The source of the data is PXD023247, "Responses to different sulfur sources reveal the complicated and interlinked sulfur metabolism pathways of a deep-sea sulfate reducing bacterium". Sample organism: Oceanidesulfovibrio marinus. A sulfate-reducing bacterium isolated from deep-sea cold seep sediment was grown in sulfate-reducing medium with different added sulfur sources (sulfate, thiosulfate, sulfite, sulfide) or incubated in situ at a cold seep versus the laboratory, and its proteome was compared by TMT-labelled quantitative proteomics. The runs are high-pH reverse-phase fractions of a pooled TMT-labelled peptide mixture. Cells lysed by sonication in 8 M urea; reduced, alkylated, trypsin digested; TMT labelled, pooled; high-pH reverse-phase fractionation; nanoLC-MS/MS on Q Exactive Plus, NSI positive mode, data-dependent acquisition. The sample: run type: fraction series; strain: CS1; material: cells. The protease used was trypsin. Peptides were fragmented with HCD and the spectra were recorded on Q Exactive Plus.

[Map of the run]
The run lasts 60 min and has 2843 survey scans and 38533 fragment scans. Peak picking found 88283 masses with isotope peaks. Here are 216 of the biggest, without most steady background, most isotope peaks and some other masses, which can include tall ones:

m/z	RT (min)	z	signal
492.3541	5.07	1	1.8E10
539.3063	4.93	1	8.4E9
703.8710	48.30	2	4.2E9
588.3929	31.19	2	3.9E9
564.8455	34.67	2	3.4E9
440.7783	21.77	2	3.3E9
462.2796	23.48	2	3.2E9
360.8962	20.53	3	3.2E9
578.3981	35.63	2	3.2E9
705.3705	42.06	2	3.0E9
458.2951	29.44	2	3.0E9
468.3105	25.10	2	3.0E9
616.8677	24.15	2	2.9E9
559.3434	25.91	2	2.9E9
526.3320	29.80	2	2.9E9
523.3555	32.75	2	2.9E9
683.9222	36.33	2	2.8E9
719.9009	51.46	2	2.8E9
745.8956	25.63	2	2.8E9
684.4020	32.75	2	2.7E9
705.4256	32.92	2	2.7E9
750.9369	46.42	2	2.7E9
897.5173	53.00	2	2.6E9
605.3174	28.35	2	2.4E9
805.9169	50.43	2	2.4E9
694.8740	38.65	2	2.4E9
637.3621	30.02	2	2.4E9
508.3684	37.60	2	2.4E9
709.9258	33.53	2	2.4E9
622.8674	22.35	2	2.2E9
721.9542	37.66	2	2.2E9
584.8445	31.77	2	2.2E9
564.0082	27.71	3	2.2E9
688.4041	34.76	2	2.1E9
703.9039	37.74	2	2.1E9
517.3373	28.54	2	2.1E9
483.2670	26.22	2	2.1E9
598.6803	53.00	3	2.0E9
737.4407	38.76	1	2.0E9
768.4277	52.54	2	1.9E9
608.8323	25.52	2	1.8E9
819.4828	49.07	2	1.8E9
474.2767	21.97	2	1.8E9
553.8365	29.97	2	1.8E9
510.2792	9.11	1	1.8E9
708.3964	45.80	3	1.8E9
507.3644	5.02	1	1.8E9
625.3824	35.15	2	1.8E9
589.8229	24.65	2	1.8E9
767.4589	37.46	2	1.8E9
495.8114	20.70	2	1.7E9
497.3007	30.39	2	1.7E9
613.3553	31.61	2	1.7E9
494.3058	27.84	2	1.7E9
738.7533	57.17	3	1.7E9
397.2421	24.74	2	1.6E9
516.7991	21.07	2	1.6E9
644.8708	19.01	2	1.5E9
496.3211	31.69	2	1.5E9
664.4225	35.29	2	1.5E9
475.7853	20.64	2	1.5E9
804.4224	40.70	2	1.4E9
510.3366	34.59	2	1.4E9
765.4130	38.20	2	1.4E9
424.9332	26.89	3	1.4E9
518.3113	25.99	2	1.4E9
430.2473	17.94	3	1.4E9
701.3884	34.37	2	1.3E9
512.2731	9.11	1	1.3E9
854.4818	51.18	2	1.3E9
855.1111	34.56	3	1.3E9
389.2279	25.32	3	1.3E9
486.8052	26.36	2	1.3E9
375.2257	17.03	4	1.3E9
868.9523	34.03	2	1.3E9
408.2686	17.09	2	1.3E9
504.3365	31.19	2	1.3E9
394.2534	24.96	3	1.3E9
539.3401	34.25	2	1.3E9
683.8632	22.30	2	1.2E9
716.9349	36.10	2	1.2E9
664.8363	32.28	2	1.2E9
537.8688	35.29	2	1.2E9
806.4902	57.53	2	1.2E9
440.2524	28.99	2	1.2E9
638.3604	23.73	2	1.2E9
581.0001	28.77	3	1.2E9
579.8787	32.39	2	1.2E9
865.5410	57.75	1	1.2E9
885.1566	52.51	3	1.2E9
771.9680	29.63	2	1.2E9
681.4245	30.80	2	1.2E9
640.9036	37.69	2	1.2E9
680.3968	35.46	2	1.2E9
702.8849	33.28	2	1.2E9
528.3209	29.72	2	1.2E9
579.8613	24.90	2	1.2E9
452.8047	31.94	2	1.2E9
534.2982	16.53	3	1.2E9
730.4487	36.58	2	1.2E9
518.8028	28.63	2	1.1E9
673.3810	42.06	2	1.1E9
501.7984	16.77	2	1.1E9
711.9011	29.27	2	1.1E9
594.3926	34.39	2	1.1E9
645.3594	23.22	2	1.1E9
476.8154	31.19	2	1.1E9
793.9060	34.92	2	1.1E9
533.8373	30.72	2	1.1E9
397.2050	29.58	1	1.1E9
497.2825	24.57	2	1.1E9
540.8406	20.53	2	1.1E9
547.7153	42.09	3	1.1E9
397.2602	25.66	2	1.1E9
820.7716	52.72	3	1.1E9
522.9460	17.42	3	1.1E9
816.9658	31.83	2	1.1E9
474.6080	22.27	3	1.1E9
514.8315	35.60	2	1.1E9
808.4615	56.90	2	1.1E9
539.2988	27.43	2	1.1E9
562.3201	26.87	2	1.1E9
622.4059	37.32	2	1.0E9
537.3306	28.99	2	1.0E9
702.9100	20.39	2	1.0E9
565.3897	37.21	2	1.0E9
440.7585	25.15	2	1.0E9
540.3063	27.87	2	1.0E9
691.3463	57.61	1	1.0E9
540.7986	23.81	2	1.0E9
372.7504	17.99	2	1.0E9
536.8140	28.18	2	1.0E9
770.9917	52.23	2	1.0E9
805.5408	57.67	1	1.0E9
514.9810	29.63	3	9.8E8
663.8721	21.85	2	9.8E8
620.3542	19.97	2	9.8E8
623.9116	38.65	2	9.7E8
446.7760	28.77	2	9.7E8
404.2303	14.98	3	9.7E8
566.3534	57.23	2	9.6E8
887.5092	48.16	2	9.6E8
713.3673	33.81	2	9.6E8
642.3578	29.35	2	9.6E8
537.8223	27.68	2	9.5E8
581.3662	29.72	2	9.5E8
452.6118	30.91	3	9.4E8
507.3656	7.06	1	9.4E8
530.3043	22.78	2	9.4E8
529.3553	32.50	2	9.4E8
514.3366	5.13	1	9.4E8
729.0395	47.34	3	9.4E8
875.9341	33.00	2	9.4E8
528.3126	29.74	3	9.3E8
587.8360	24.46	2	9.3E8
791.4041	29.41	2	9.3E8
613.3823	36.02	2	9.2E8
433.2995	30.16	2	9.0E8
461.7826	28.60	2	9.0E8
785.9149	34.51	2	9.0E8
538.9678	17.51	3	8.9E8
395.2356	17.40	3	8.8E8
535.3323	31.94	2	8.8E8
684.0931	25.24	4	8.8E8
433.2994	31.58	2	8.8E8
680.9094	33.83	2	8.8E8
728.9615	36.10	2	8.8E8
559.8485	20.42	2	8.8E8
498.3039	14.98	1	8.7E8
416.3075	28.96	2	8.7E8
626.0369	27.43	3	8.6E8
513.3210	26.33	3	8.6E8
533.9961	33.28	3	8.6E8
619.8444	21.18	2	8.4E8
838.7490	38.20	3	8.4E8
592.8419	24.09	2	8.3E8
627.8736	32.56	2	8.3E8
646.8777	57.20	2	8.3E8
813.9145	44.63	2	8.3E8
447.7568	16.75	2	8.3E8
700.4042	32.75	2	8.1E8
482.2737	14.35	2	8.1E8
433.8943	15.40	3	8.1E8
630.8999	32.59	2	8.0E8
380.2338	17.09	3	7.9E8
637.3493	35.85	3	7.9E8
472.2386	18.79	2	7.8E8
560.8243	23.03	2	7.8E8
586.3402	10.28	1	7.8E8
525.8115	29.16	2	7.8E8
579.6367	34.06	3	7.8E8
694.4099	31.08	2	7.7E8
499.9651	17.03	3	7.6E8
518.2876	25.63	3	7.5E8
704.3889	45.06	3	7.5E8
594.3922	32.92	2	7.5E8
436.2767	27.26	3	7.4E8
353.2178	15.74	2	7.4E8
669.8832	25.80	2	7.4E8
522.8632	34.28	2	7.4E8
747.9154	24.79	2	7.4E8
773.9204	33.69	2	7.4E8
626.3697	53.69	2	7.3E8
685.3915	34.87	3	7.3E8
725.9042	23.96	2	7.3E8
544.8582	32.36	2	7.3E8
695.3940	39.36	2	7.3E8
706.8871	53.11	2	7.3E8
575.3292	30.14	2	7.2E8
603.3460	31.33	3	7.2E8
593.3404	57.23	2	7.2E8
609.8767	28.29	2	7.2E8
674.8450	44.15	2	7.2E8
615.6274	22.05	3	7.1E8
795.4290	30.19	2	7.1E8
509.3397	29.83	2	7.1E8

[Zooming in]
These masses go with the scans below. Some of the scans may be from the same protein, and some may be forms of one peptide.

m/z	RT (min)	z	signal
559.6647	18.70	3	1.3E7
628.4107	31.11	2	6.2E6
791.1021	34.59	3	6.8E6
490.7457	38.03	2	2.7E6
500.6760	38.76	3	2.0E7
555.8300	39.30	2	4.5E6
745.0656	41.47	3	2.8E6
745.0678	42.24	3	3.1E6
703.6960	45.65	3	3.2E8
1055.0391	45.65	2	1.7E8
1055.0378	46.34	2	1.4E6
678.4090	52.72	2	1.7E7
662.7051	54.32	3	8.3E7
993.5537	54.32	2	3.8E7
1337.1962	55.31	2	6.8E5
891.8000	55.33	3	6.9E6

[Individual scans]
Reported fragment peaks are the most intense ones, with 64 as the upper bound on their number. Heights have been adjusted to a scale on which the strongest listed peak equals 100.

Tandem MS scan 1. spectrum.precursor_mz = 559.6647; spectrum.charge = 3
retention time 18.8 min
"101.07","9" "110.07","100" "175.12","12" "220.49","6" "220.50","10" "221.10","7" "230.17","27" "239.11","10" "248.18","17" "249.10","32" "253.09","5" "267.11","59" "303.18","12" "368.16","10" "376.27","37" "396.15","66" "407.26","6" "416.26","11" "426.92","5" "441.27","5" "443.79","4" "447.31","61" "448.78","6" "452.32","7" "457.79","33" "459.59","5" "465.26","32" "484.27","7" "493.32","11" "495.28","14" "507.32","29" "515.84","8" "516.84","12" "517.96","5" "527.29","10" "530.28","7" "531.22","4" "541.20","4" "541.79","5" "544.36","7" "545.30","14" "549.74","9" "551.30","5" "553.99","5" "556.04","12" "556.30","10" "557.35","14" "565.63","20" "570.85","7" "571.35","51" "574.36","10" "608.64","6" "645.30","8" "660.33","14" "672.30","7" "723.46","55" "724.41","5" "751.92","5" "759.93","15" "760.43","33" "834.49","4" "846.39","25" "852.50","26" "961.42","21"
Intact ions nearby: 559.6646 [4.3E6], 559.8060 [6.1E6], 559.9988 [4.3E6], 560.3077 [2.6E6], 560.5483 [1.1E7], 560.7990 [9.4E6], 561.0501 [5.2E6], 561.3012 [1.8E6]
Best match: [+229.1629]-ANDDELGK[+229.1629]K[+229.1629]
How sure: 90%
Labelled peaks: tag ion (230.17), y1 (376.27), y4^2 (452.32), y5^2 (516.84), b3 (530.28), prec-NH3^3 (553.99), y6^2 (574.36), b4 (645.30)

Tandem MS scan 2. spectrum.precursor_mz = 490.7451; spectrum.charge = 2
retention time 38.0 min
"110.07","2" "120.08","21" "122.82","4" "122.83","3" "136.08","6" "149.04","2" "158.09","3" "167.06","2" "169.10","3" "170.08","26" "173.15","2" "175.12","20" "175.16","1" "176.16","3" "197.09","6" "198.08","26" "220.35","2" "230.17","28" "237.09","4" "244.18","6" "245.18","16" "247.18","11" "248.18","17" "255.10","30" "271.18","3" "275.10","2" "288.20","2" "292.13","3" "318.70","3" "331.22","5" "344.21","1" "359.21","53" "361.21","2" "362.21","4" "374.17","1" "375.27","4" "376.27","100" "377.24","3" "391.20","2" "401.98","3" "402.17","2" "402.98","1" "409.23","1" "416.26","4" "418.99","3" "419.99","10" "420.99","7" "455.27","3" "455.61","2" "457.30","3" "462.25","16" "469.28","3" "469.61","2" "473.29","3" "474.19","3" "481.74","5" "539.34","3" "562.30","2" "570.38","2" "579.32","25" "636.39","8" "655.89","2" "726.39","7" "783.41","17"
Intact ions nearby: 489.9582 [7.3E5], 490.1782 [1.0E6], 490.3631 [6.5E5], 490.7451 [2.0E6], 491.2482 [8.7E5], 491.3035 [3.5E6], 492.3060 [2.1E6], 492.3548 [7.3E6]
Best match: unassigned

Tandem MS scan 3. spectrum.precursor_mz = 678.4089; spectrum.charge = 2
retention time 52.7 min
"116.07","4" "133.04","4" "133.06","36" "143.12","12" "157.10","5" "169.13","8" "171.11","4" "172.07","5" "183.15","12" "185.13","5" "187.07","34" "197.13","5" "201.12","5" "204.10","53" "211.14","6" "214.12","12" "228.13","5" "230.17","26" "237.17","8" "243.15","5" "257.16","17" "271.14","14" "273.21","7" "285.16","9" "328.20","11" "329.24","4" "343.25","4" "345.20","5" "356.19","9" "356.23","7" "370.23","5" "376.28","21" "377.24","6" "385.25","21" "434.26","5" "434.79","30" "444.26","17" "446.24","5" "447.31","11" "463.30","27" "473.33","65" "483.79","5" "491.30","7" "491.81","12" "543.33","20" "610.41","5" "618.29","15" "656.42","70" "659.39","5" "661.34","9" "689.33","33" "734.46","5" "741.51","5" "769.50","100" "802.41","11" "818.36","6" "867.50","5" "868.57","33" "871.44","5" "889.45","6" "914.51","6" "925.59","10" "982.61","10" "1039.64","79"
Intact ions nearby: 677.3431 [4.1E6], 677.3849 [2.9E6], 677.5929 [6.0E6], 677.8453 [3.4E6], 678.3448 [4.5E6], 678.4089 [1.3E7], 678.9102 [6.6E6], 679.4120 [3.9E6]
Best match: [+229.1629]-VDVLIVGGGIAN
How sure: 99%
Labelled peaks: y1 (133.06), int(GI-CO) (143.12), int(VG) (157.10), int(GI) (171.11), int(GGG) (172.07), int(IA) (185.13), y2-NH3 (187.07), y2 (204.10), int(VGG) (214.12), int(GGI) (228.13), tag ion (230.17), int(VGGG) (271.14), int(GGGI) (285.16), b1 (329.24), y4-H2O (356.19), b2 (444.26), b3 (543.33), b4 (656.42), a5 (741.51), b5 (769.50), b6 (868.57), b7 (925.59), b8 (982.61), b9 (1039.64)

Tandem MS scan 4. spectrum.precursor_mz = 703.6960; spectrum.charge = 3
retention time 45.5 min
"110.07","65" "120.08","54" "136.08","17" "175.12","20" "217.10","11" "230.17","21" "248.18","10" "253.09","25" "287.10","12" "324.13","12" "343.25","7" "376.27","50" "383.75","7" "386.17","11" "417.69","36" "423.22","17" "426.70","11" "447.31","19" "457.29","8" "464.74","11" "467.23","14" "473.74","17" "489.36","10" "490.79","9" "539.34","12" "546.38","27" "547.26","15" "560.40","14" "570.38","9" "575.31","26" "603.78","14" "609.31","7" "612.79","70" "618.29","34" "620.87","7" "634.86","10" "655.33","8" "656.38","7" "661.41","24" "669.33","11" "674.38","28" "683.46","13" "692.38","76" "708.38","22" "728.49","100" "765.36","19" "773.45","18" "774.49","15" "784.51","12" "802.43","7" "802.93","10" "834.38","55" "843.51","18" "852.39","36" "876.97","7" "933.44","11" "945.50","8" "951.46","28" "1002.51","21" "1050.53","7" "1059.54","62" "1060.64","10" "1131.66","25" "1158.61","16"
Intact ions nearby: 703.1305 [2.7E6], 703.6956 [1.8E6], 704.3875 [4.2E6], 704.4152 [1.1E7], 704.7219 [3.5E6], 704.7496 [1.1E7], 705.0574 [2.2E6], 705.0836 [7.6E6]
Best match: [+229.1629]-DSDAFSVVGGGDVVSAIER
How sure: 99%
Labelled peaks: F immonium (120.08), y1 (175.12), tag ion (230.17), int(GGGD) (287.10), y9-NH3^2 (464.74), b3 (547.26), y5 (575.31), b4 (618.29), y6 (674.38), b5 (765.36), y7 (773.45), b6-H2O (834.38), b6 (852.39), y9 (945.50), b7 (951.46), y10 (1002.51), b8 (1050.53), y11 (1059.54), y12 (1158.61)
Probable second peptide in the scan: [+229.1629]-LVQITFEAHDPALAK[+229.1629], 3+, precursor 704.41. Ions: y1 (376.27), y2 (447.31), y3 (560.40), b3 (570.38), b4 (683.46), y5 (728.49), b5 (784.51), y6 (843.51), b8 (1131.66)

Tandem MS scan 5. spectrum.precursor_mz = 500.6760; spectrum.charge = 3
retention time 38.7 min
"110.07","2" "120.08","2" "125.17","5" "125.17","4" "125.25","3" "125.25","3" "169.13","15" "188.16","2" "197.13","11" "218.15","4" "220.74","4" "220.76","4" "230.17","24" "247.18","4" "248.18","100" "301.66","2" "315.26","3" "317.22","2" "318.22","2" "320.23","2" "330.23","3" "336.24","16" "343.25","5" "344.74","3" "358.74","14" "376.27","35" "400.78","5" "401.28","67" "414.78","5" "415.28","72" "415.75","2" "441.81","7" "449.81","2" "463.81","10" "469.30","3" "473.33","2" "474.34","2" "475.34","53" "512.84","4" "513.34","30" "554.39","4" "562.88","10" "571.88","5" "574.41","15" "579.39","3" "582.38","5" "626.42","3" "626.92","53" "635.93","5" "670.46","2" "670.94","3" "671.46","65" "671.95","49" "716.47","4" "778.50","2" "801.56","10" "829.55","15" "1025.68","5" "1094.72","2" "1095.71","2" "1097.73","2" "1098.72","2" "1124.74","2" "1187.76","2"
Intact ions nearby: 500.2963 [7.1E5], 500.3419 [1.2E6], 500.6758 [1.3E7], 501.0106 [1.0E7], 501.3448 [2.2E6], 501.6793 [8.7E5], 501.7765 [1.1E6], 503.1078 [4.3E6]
Best match: [+229.1629]-K[+229.1629]ELPVVK[+229.1629]
How sure: 95%
Labelled peaks: int(PV-CO) (169.13), int(PV) (197.13), tag ion (230.17), y4^2 (336.24), b2^2 (358.74), y1 (376.27), b3^2 (415.28), b4^2 (463.81), y2 (475.34), b5^2 (513.34), b6^2 (562.88), y3 (574.41), y4 (671.46), b2 (716.47), a3 (801.56), b3 (829.55), b5 (1025.68), b6 (1124.74)

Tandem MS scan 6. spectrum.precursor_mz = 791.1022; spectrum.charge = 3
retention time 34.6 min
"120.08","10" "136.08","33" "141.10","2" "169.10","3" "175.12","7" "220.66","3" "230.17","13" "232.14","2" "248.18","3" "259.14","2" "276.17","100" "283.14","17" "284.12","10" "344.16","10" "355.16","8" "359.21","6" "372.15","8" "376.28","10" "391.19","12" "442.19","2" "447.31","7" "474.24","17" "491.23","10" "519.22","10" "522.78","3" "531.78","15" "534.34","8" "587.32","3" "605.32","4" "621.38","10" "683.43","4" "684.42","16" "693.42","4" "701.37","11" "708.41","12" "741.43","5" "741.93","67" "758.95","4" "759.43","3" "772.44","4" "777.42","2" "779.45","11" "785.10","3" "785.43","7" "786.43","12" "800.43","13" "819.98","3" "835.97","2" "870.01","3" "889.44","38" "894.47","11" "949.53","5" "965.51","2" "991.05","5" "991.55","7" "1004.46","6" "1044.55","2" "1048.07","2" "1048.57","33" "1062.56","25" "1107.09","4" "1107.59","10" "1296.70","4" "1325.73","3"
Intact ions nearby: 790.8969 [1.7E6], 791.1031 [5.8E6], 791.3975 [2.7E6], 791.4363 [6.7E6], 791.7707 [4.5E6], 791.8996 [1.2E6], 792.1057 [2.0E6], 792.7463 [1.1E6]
Best match: [+229.1629]-EDLNVPLK[+229.1629]N[+0.9840]GVVQDDTR
How sure: 99%
Labelled peaks: y1 (175.12), tag ion (230.17), y2-NH3 (259.14), y2 (276.17), b1 (359.21), y3 (391.19), b2 (474.24), b3 (587.32), int(PLK[+229.1629]N[+0.9840]) (683.43), b8^2 (684.42), b4 (701.37), b9^2 (741.93), a5 (772.44), y12-H2O^2 (777.42), prec-H2O^3 (785.10), prec-NH3^3 (785.43), y12^2 (786.43), b5 (800.43), b11^2 (819.98), y13^2 (835.97), y8 (889.44), y15^2 (949.53), b14^2 (991.05), b14^2 13C (991.55), y9 (1004.46), b15^2 (1048.57)

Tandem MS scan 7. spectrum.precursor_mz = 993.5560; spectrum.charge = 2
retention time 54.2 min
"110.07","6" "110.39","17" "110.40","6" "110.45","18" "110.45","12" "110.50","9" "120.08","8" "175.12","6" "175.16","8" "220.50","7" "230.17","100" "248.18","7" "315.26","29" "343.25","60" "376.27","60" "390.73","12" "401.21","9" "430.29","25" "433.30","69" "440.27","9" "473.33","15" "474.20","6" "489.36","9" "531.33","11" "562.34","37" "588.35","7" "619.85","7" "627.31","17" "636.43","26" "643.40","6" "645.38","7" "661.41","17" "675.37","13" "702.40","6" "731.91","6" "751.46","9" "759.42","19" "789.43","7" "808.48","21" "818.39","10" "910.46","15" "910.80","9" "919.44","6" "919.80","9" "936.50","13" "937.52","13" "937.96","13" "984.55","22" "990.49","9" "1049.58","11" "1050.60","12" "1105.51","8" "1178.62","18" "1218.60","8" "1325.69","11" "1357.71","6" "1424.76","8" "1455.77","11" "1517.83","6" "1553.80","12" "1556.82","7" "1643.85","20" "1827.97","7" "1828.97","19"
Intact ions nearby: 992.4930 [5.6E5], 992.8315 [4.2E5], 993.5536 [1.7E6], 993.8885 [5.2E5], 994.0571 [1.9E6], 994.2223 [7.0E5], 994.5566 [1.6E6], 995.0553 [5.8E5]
Best match: [+229.1629]-ISTGGGSFLEFVEGK[+229.1629]
How sure: 99%
Labelled peaks: F immonium (120.08), tag ion (230.17), a1 (315.26), b1 (343.25), y1 (376.27), b2 (430.29), y2 (433.30), b3 (531.33), y3 (562.34), b4 (588.35), y4-H2O (643.40), b5 (645.38), y4 (661.41), b6 (702.40), b7 (789.43), y5 (808.48), b8 (936.50), y6 (937.52), prec-H2O^2 (984.55), b9 (1049.58), y7 (1050.60), b10 (1178.62), b11 (1325.69), b12 (1424.76), y12 (1455.77), b13 (1553.80), y13 (1556.82), y14 (1643.85)

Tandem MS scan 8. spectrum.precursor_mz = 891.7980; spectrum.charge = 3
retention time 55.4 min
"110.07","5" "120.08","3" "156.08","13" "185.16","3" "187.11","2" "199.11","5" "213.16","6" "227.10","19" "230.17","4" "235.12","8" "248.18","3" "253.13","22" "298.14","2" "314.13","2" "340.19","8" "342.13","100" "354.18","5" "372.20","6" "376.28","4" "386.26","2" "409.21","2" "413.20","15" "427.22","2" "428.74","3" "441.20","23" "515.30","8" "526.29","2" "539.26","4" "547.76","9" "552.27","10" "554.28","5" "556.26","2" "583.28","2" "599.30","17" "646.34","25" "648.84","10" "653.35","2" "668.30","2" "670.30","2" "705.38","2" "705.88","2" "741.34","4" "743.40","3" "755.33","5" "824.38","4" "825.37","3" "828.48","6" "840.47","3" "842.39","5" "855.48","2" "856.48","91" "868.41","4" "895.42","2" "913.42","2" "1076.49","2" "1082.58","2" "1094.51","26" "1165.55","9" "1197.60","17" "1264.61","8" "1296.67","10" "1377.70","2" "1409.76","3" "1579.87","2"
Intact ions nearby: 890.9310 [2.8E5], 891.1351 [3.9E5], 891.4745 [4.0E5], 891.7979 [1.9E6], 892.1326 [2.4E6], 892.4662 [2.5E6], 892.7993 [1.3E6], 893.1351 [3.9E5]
Best match: [+229.1629]-GVEMPLPEDVIVAPELSENATPH
How sure: 99%
Labelled peaks: H immonium (110.07), y1 (156.08), int(VI-CO) (185.16), int(TP) (199.11), int(VI) (213.16), int(PE) (227.10), tag ion (230.17), y2-H2O (235.12), y2 (253.13), int(APE) (298.14), int(LPE) (340.19), int(PED) (342.13), y3 (354.18), b2 (386.26), int(PELS) (427.22), int(PEDV) (441.20), b3 (515.30), y5 (539.26), y10^2 (547.76), int(PLPED) (552.27), int(PEDVI) (554.28), int(PELSE) (556.26), y11^2 (583.28), b4 (646.34), int(PEDVIV) (653.35), y6 (668.30), int(PELSEN) (670.30), b5 (743.40), y7 (755.33), a6 (828.48), b6 (856.48), y8 (868.41), y10-H2O (1076.49), b8 (1082.58), y10 (1094.51), y11 (1165.55), b9 (1197.60), y12 (1264.61), b10 (1296.67), y13 (1377.70), b11 (1409.76), b13 (1579.87)

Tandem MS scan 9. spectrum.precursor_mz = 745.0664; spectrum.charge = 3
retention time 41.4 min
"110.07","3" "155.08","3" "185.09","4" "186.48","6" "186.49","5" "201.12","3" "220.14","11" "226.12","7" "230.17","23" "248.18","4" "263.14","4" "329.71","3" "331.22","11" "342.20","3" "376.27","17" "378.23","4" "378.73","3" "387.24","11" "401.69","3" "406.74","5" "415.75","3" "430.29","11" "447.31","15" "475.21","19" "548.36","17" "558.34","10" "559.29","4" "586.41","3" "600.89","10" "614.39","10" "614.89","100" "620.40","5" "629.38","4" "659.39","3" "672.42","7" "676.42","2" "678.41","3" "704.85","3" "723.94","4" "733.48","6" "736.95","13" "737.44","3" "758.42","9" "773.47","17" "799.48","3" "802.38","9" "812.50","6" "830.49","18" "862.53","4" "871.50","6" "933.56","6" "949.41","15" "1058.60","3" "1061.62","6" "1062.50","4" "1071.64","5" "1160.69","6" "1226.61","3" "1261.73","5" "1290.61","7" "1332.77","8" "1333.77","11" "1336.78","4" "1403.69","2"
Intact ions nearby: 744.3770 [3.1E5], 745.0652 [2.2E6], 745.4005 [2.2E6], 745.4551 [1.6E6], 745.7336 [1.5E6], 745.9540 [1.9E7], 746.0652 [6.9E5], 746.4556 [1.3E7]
Best match: [+229.1629]-VN[+0.9840]DQDM[+15.9949]ILDIGPQTAK[+229.1629]
How sure: 95%
Labelled peaks: tag ion (230.17), y4-H2O^2 (329.71), int(ILD) (342.20), y1 (376.27), y5-H2O^2 (378.23), y5-NH3^2 (378.73), y5^2 (387.24), y6-H2O^2 (406.74), y6^2 (415.75), y2-NH3 (430.29), y2 (447.31), y3 (548.36), b3 (559.29), y4-NH3 (659.39), y4 (676.42), y5 (773.47), b5 (802.38), y6 (830.49), b6 (949.41), y8 (1058.60), b7 (1062.50), b9-CH4SO (1226.61), b9 (1290.61), b10 (1403.69)

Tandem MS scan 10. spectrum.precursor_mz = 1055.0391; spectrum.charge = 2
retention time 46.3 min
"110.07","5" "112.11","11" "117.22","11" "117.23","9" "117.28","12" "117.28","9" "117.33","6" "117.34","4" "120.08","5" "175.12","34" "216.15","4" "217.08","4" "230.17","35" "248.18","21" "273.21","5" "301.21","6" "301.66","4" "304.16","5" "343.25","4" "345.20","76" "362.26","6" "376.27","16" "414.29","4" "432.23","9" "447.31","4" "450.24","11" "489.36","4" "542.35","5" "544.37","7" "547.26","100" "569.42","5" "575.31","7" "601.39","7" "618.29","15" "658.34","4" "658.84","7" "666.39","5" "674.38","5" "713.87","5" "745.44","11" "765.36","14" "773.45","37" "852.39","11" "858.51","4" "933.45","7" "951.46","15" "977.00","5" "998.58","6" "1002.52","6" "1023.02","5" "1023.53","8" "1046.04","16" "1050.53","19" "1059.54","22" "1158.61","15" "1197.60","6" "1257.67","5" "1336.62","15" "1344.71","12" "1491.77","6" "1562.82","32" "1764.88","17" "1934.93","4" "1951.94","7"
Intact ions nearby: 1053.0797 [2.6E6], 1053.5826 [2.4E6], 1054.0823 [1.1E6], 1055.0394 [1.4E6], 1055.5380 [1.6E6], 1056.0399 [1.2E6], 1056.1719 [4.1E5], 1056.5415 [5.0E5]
Same neutral mass as scan 4, at another charge. The peaks in common include scan 4's b8, y1, y5, y6, y7, y10, y11 and y12.
Best match: [+229.1629]-DSDAFSVVGGGDVVSAIER
How sure: 99%
Labelled peaks: F immonium (120.08), y1 (175.12), tag ion (230.17), y2 (304.16), b1 (345.20), b2 (432.23), b3 (547.26), y5 (575.31), b4 (618.29), y6 (674.38), b5 (765.36), y7 (773.45), b6 (852.39), b7-H2O (933.45), b7 (951.46), y10 (1002.52), prec-H2O^2 (1046.04), b8 (1050.53), y11 (1059.54), y12 (1158.61), y13 (1257.67), b12 (1336.62), y14 (1344.71), y15 (1491.77), y16 (1562.82), y18 (1764.88)

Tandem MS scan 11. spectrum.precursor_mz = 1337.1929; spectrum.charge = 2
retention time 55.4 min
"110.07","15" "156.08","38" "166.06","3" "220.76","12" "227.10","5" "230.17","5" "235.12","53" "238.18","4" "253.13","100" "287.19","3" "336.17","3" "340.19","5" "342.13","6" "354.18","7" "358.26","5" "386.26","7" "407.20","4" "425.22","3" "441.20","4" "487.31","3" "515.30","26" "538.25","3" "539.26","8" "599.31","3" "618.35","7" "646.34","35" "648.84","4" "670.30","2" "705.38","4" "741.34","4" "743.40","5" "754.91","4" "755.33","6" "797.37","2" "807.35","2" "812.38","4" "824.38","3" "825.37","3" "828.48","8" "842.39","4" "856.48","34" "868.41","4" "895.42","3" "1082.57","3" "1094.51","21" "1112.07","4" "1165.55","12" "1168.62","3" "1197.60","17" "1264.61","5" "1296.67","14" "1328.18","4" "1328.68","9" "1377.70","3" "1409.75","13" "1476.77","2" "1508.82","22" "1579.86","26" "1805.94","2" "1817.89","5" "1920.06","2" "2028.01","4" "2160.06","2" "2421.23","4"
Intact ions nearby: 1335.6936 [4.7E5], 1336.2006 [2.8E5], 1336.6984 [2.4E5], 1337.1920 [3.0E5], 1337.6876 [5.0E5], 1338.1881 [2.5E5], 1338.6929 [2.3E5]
The same neutral mass as scan 8, in a different charge state and at about the same time. Shared peaks include scan 8's y3, y5, y7, y8, y10, y11, y12 and y13.
Best match: [+229.1629]-GVEMPLPEDVIVAPELSENATPH
How sure: 99%
Labelled peaks: H immonium (110.07), y1 (156.08), int(PE) (227.10), tag ion (230.17), y2-H2O (235.12), y2 (253.13), b1 (287.19), y3-H2O (336.17), int(LPE) (340.19), int(PED) (342.13), y3 (354.18), a2 (358.26), b2 (386.26), y4-H2O (407.20), y4 (425.22), int(PEDV) (441.20), a3 (487.31), b3 (515.30), y5 (539.26), a4 (618.35), b4 (646.34), int(PELSEN) (670.30), b5 (743.40), y7 (755.33), a6 (828.48), b6 (856.48), y8 (868.41), b8 (1082.57), y10 (1094.51), y11 (1165.55), b9 (1197.60), y12 (1264.61), b10 (1296.67), prec-H2O^2 (1328.18), prec-NH3^2 (1328.68), y13 (1377.70), b11 (1409.75), y14 (1476.77), b12 (1508.82), b13 (1579.86), b15 (1805.94), y17 (1817.89), y19 (2028.01), b21 (2421.23)

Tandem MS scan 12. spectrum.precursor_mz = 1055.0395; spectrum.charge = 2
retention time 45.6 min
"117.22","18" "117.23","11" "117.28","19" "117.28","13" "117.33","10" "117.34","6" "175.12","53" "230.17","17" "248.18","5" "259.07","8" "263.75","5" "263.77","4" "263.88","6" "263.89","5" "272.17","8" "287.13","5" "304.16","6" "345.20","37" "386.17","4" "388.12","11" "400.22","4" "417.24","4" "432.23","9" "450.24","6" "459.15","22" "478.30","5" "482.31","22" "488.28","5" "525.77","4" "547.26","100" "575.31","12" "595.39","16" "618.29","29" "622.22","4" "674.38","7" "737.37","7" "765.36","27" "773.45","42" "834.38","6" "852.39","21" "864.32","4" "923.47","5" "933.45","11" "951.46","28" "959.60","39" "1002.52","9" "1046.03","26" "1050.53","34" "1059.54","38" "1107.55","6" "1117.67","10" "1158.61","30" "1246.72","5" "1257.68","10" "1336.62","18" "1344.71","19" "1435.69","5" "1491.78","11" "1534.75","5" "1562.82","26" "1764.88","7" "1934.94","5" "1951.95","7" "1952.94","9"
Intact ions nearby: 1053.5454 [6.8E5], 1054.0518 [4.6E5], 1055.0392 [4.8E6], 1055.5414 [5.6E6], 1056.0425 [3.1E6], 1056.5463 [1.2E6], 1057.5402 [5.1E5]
The same precursor as scan 10. The peaks in common include scan 10's y10, y11, y12, y13, y14, y15, y16 and y18.
Best match: [+229.1629]-DSDAFSVVGGGDVVSAIER
How sure: 99%
Labelled peaks: y1 (175.12), tag ion (230.17), y2-NH3 (287.13), y2 (304.16), b1 (345.20), y3-NH3 (400.22), y3 (417.24), b2 (432.23), y4 (488.28), b3 (547.26), y5 (575.31), b4 (618.29), y6 (674.38), a5 (737.37), b5 (765.36), y7 (773.45), b6-H2O (834.38), b6 (852.39), a7 (923.47), b7-H2O (933.45), b7 (951.46), y10 (1002.52), prec-H2O^2 (1046.03), b8 (1050.53), y11 (1059.54), b9 (1107.55), y12 (1158.61), y13 (1257.68), b12 (1336.62), y14 (1344.71), b13 (1435.69), y15 (1491.78), b14 (1534.75), y16 (1562.82), y18 (1764.88), b18 (1934.94)

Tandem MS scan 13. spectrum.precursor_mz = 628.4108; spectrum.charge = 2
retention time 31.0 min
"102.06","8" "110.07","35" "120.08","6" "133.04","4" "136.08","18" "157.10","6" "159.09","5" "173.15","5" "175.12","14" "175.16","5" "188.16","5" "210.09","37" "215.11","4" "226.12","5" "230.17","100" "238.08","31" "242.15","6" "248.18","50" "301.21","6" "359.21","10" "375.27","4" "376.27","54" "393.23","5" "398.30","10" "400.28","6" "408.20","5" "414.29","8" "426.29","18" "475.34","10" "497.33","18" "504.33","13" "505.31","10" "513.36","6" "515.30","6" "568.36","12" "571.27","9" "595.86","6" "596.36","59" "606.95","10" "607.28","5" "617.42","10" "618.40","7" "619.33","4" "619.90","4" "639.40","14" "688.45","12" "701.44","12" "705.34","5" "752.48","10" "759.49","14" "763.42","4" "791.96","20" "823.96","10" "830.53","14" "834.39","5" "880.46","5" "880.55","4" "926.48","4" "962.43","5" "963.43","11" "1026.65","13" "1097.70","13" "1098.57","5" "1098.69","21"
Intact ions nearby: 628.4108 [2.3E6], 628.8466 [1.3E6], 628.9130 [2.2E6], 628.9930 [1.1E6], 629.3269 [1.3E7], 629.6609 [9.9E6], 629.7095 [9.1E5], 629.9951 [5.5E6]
Best match: [+229.1629]-PVAAALQK[+229.1629]
How sure: 99%
Labelled peaks: tag ion (230.17), int(VAA) (242.15), y1 (376.27), a2 (398.30), b2 (426.29), b3 (497.33), y2 (504.33), b4 (568.36), y3 (617.42), prec-NH3^2 (619.90), b5 (639.40), y4 (688.45), b6 (752.48), y5 (759.49), y6 (830.53), b7 (880.55)

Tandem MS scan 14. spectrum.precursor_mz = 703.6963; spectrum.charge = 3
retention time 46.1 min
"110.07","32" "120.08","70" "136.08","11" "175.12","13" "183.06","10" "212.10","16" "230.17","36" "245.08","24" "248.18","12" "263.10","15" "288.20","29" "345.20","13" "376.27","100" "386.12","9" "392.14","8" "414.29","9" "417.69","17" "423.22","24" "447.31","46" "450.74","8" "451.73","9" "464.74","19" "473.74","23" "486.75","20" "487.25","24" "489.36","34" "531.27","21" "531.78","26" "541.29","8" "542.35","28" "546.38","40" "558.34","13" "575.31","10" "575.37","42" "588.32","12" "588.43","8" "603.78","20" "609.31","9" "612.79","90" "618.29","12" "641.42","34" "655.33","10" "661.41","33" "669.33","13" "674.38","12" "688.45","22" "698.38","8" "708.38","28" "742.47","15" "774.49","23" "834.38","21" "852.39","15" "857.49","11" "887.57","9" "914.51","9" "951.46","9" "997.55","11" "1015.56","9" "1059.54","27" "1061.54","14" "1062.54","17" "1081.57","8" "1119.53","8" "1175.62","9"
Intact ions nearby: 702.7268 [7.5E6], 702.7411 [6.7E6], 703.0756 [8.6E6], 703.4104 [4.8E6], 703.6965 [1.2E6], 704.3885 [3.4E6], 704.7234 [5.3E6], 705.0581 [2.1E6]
Same precursor as scan 4. Shared peaks include scan 4's b4, b6, b7, y1, y5, y6 and y11.
Best match: [+229.1629]-DSDAFSVVGGGDVVSAIER
How sure: 90%
Labelled peaks: F immonium (120.08), y1 (175.12), tag ion (230.17), b1 (345.20), y9-NH3^2 (464.74), y5 (575.31), b4 (618.29), y6 (674.38), b6-H2O (834.38), b6 (852.39), b7 (951.46), y11 (1059.54)

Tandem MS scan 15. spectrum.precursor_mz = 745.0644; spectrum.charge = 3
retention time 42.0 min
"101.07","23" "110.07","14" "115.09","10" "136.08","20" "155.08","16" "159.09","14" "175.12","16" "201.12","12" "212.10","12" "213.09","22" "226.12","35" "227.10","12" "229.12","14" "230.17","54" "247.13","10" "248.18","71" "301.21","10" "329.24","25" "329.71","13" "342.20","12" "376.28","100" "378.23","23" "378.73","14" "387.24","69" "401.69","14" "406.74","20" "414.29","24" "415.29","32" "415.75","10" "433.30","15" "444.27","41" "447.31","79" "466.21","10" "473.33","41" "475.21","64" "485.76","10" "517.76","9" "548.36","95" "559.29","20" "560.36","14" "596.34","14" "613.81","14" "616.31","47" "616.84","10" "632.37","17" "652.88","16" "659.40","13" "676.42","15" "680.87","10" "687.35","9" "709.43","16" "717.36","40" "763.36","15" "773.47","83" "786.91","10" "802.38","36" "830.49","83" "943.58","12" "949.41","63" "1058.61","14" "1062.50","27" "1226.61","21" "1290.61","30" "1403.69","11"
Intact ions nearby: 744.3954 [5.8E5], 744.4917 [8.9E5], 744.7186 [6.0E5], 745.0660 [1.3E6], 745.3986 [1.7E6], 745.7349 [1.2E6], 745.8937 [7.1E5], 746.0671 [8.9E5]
Same precursor as scan 9. Shared peaks include that scan's y2, y3, y4, y5, y5^2, y6, y6^2 and y8.
Best match: [+229.1629]-VN[+0.9840]DQDM[+15.9949]ILDIGPQTAK[+229.1629]
How sure: 99%
Labelled peaks: Q immonium (101.07), int(GP) (155.08), int(LD-CO) (201.12), int(PQ) (226.12), int(LD) (229.12), tag ion (230.17), b1 (329.24), y4-H2O^2 (329.71), int(ILD) (342.20), y1 (376.28), y5-H2O^2 (378.23), y5-NH3^2 (378.73), y5^2 (387.24), y6-H2O^2 (406.74), y6^2 (415.75), b2 (444.27), y2 (447.31), y3 (548.36), b3 (559.29), y4-NH3 (659.40), y4 (676.42), b4 (687.35), y5 (773.47), b5 (802.38), y6 (830.49), y7 (943.58), b6 (949.41), y8 (1058.61), b7 (1062.50), b9-CH4SO (1226.61), b9 (1290.61), b10 (1403.69)

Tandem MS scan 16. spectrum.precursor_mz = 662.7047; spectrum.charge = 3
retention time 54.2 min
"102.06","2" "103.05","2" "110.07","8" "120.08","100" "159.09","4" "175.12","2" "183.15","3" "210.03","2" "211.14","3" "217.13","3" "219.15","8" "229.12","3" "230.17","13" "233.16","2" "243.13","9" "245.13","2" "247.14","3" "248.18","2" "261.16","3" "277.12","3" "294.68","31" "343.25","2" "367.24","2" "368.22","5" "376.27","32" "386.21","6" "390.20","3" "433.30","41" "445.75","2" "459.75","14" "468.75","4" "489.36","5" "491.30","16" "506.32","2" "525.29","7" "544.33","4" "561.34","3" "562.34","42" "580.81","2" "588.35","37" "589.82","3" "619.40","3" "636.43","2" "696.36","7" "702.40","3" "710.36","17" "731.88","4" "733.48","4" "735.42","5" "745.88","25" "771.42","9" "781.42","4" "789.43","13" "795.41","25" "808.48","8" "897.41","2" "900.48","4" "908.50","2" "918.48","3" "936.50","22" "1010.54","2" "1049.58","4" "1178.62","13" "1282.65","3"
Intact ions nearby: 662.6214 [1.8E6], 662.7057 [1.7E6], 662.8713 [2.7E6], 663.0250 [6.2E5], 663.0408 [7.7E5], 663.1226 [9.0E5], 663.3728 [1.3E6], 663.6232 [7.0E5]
The same neutral mass as scan 7, at another charge and at about the same time. Shared peaks include that scan's b7, b8, b9, b10, y1, y2, y3 and y5.
Best match: [+229.1629]-ISTGGGSFLEFVEGK[+229.1629]
How sure: 99%
Labelled peaks: E immonium (102.06), F immonium (120.08), int(FV-CO) (219.15), int(VE) (229.12), tag ion (230.17), int(FL-CO) (233.16), int(LE) (243.13), int(FV) (247.14), int(FL) (261.16), int(EF) (277.12), b1 (343.25), y1 (376.27), int(FLE) (390.20), y2 (433.30), y3-H2O (544.33), y3 (562.34), b4 (588.35), b6 (702.40), b7-H2O (771.42), b7 (789.43), y5 (808.48), a8 (908.50), b8-H2O (918.48), b8 (936.50), b9 (1049.58), b10 (1178.62)

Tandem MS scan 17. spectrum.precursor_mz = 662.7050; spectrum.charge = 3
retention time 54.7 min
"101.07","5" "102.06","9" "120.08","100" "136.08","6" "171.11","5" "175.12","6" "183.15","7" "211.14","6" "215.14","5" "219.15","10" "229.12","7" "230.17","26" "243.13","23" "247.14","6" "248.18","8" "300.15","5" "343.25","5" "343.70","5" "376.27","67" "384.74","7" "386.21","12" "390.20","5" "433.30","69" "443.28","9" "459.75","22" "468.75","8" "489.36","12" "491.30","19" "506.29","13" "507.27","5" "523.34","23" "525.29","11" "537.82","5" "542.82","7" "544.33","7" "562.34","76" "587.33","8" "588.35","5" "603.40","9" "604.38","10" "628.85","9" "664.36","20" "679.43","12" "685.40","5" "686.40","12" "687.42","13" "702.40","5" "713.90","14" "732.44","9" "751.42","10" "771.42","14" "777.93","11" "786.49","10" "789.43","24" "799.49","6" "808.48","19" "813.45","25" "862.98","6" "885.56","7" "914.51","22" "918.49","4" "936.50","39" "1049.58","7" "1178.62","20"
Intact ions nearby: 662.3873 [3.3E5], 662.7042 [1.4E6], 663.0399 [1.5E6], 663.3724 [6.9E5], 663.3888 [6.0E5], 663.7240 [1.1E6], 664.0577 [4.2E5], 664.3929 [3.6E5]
The same precursor as scan 16. Shared peaks include scan 16's b7, b8, b9, b10, y1, y2, y3 and y5.
Best match: [+229.1629]-ISTGGGSFLEFVEGK[+229.1629]
How sure: 99%
Labelled peaks: E immonium (102.06), F immonium (120.08), int(LE-CO) (215.14), int(FV-CO) (219.15), int(VE) (229.12), tag ion (230.17), int(LE) (243.13), int(FV) (247.14), b1 (343.25), y1 (376.27), int(FLE) (390.20), y2 (433.30), y3-H2O (544.33), y3 (562.34), b4 (588.35), b6 (702.40), b7-H2O (771.42), b7 (789.43), y5 (808.48), b8-H2O (918.49), b8 (936.50), b9 (1049.58), b10 (1178.62)

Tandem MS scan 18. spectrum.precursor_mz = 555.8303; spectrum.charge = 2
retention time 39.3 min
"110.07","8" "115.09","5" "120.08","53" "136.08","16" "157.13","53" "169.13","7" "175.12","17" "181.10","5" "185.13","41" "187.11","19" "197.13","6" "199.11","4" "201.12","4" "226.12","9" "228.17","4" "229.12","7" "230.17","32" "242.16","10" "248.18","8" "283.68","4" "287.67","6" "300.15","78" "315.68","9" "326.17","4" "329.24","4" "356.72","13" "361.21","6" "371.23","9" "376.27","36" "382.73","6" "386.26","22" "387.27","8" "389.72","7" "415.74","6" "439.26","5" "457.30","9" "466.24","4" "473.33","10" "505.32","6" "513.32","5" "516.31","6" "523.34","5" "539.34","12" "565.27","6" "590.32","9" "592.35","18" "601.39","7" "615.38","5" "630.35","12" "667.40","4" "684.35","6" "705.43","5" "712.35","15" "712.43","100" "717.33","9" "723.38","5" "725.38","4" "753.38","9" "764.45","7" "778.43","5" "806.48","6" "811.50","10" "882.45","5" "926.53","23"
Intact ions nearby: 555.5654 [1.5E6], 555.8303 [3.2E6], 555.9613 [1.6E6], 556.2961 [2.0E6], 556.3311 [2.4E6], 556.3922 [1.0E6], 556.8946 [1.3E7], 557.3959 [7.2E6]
Best match: ALDVPVELVR
How sure: 99%
Labelled peaks: a2 (157.13), int(VP-CO) (169.13), y1 (175.12), b2 (185.13), int(VP) (197.13), int(LD-CO) (201.12), int(LD) (229.12), b3 (300.15), int(PVE) (326.17), y6^2 (356.72), y3 (387.27), int(PVEL) (439.26), y4 (516.31), y5 (615.38), y6 (712.43), y7 (811.50), y8 (926.53)

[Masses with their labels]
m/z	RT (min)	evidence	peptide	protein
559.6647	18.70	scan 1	[+229.1629]-ANDDELGK[+229.1629]K[+229.1629]	pgk
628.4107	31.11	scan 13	[+229.1629]-PVAAALQK[+229.1629]	pgk
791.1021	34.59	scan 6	[+229.1629]-EDLNVPLK[+229.1629]N[+0.9840]GVVQDDTR	pgk
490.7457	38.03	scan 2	unknown	-
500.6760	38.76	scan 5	[+229.1629]-K[+229.1629]ELPVVK[+229.1629]	pgk
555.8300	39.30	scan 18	ALDVPVELVR	pgk
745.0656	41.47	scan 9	[+229.1629]-VN[+0.9840]DQDM[+15.9949]ILDIGPQTAK[+229.1629]	pgk
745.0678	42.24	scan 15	[+229.1629]-VN[+0.9840]DQDM[+15.9949]ILDIGPQTAK[+229.1629]	pgk
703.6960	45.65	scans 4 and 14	[+229.1629]-DSDAFSVVGGGDVVSAIER	pgk
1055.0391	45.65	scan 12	[+229.1629]-DSDAFSVVGGGDVVSAIER	pgk
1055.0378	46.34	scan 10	[+229.1629]-DSDAFSVVGGGDVVSAIER	pgk
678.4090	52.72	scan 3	[+229.1629]-VDVLIVGGGIAN	pgk
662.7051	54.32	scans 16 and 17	[+229.1629]-ISTGGGSFLEFVEGK[+229.1629]	pgk
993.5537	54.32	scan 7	[+229.1629]-ISTGGGSFLEFVEGK[+229.1629]	pgk
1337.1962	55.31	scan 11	[+229.1629]-GVEMPLPEDVIVAPELSENATPH	pgk
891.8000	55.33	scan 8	[+229.1629]-GVEMPLPEDVIVAPELSENATPH	pgk

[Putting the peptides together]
- Scans 1, 3, 4, 5, 6, 7, 8, 9, 10, 11, 12, 13, 14, 15, 16, 17 and 18: 10 peptides of Phosphoglycerate kinase (pgk, A0A6P1ZLI5). These scans cover residues 20-36, 76-93, 120-128, 208-219, 253-275, 282-297, 336-354 and 364-384 of its 392 residues.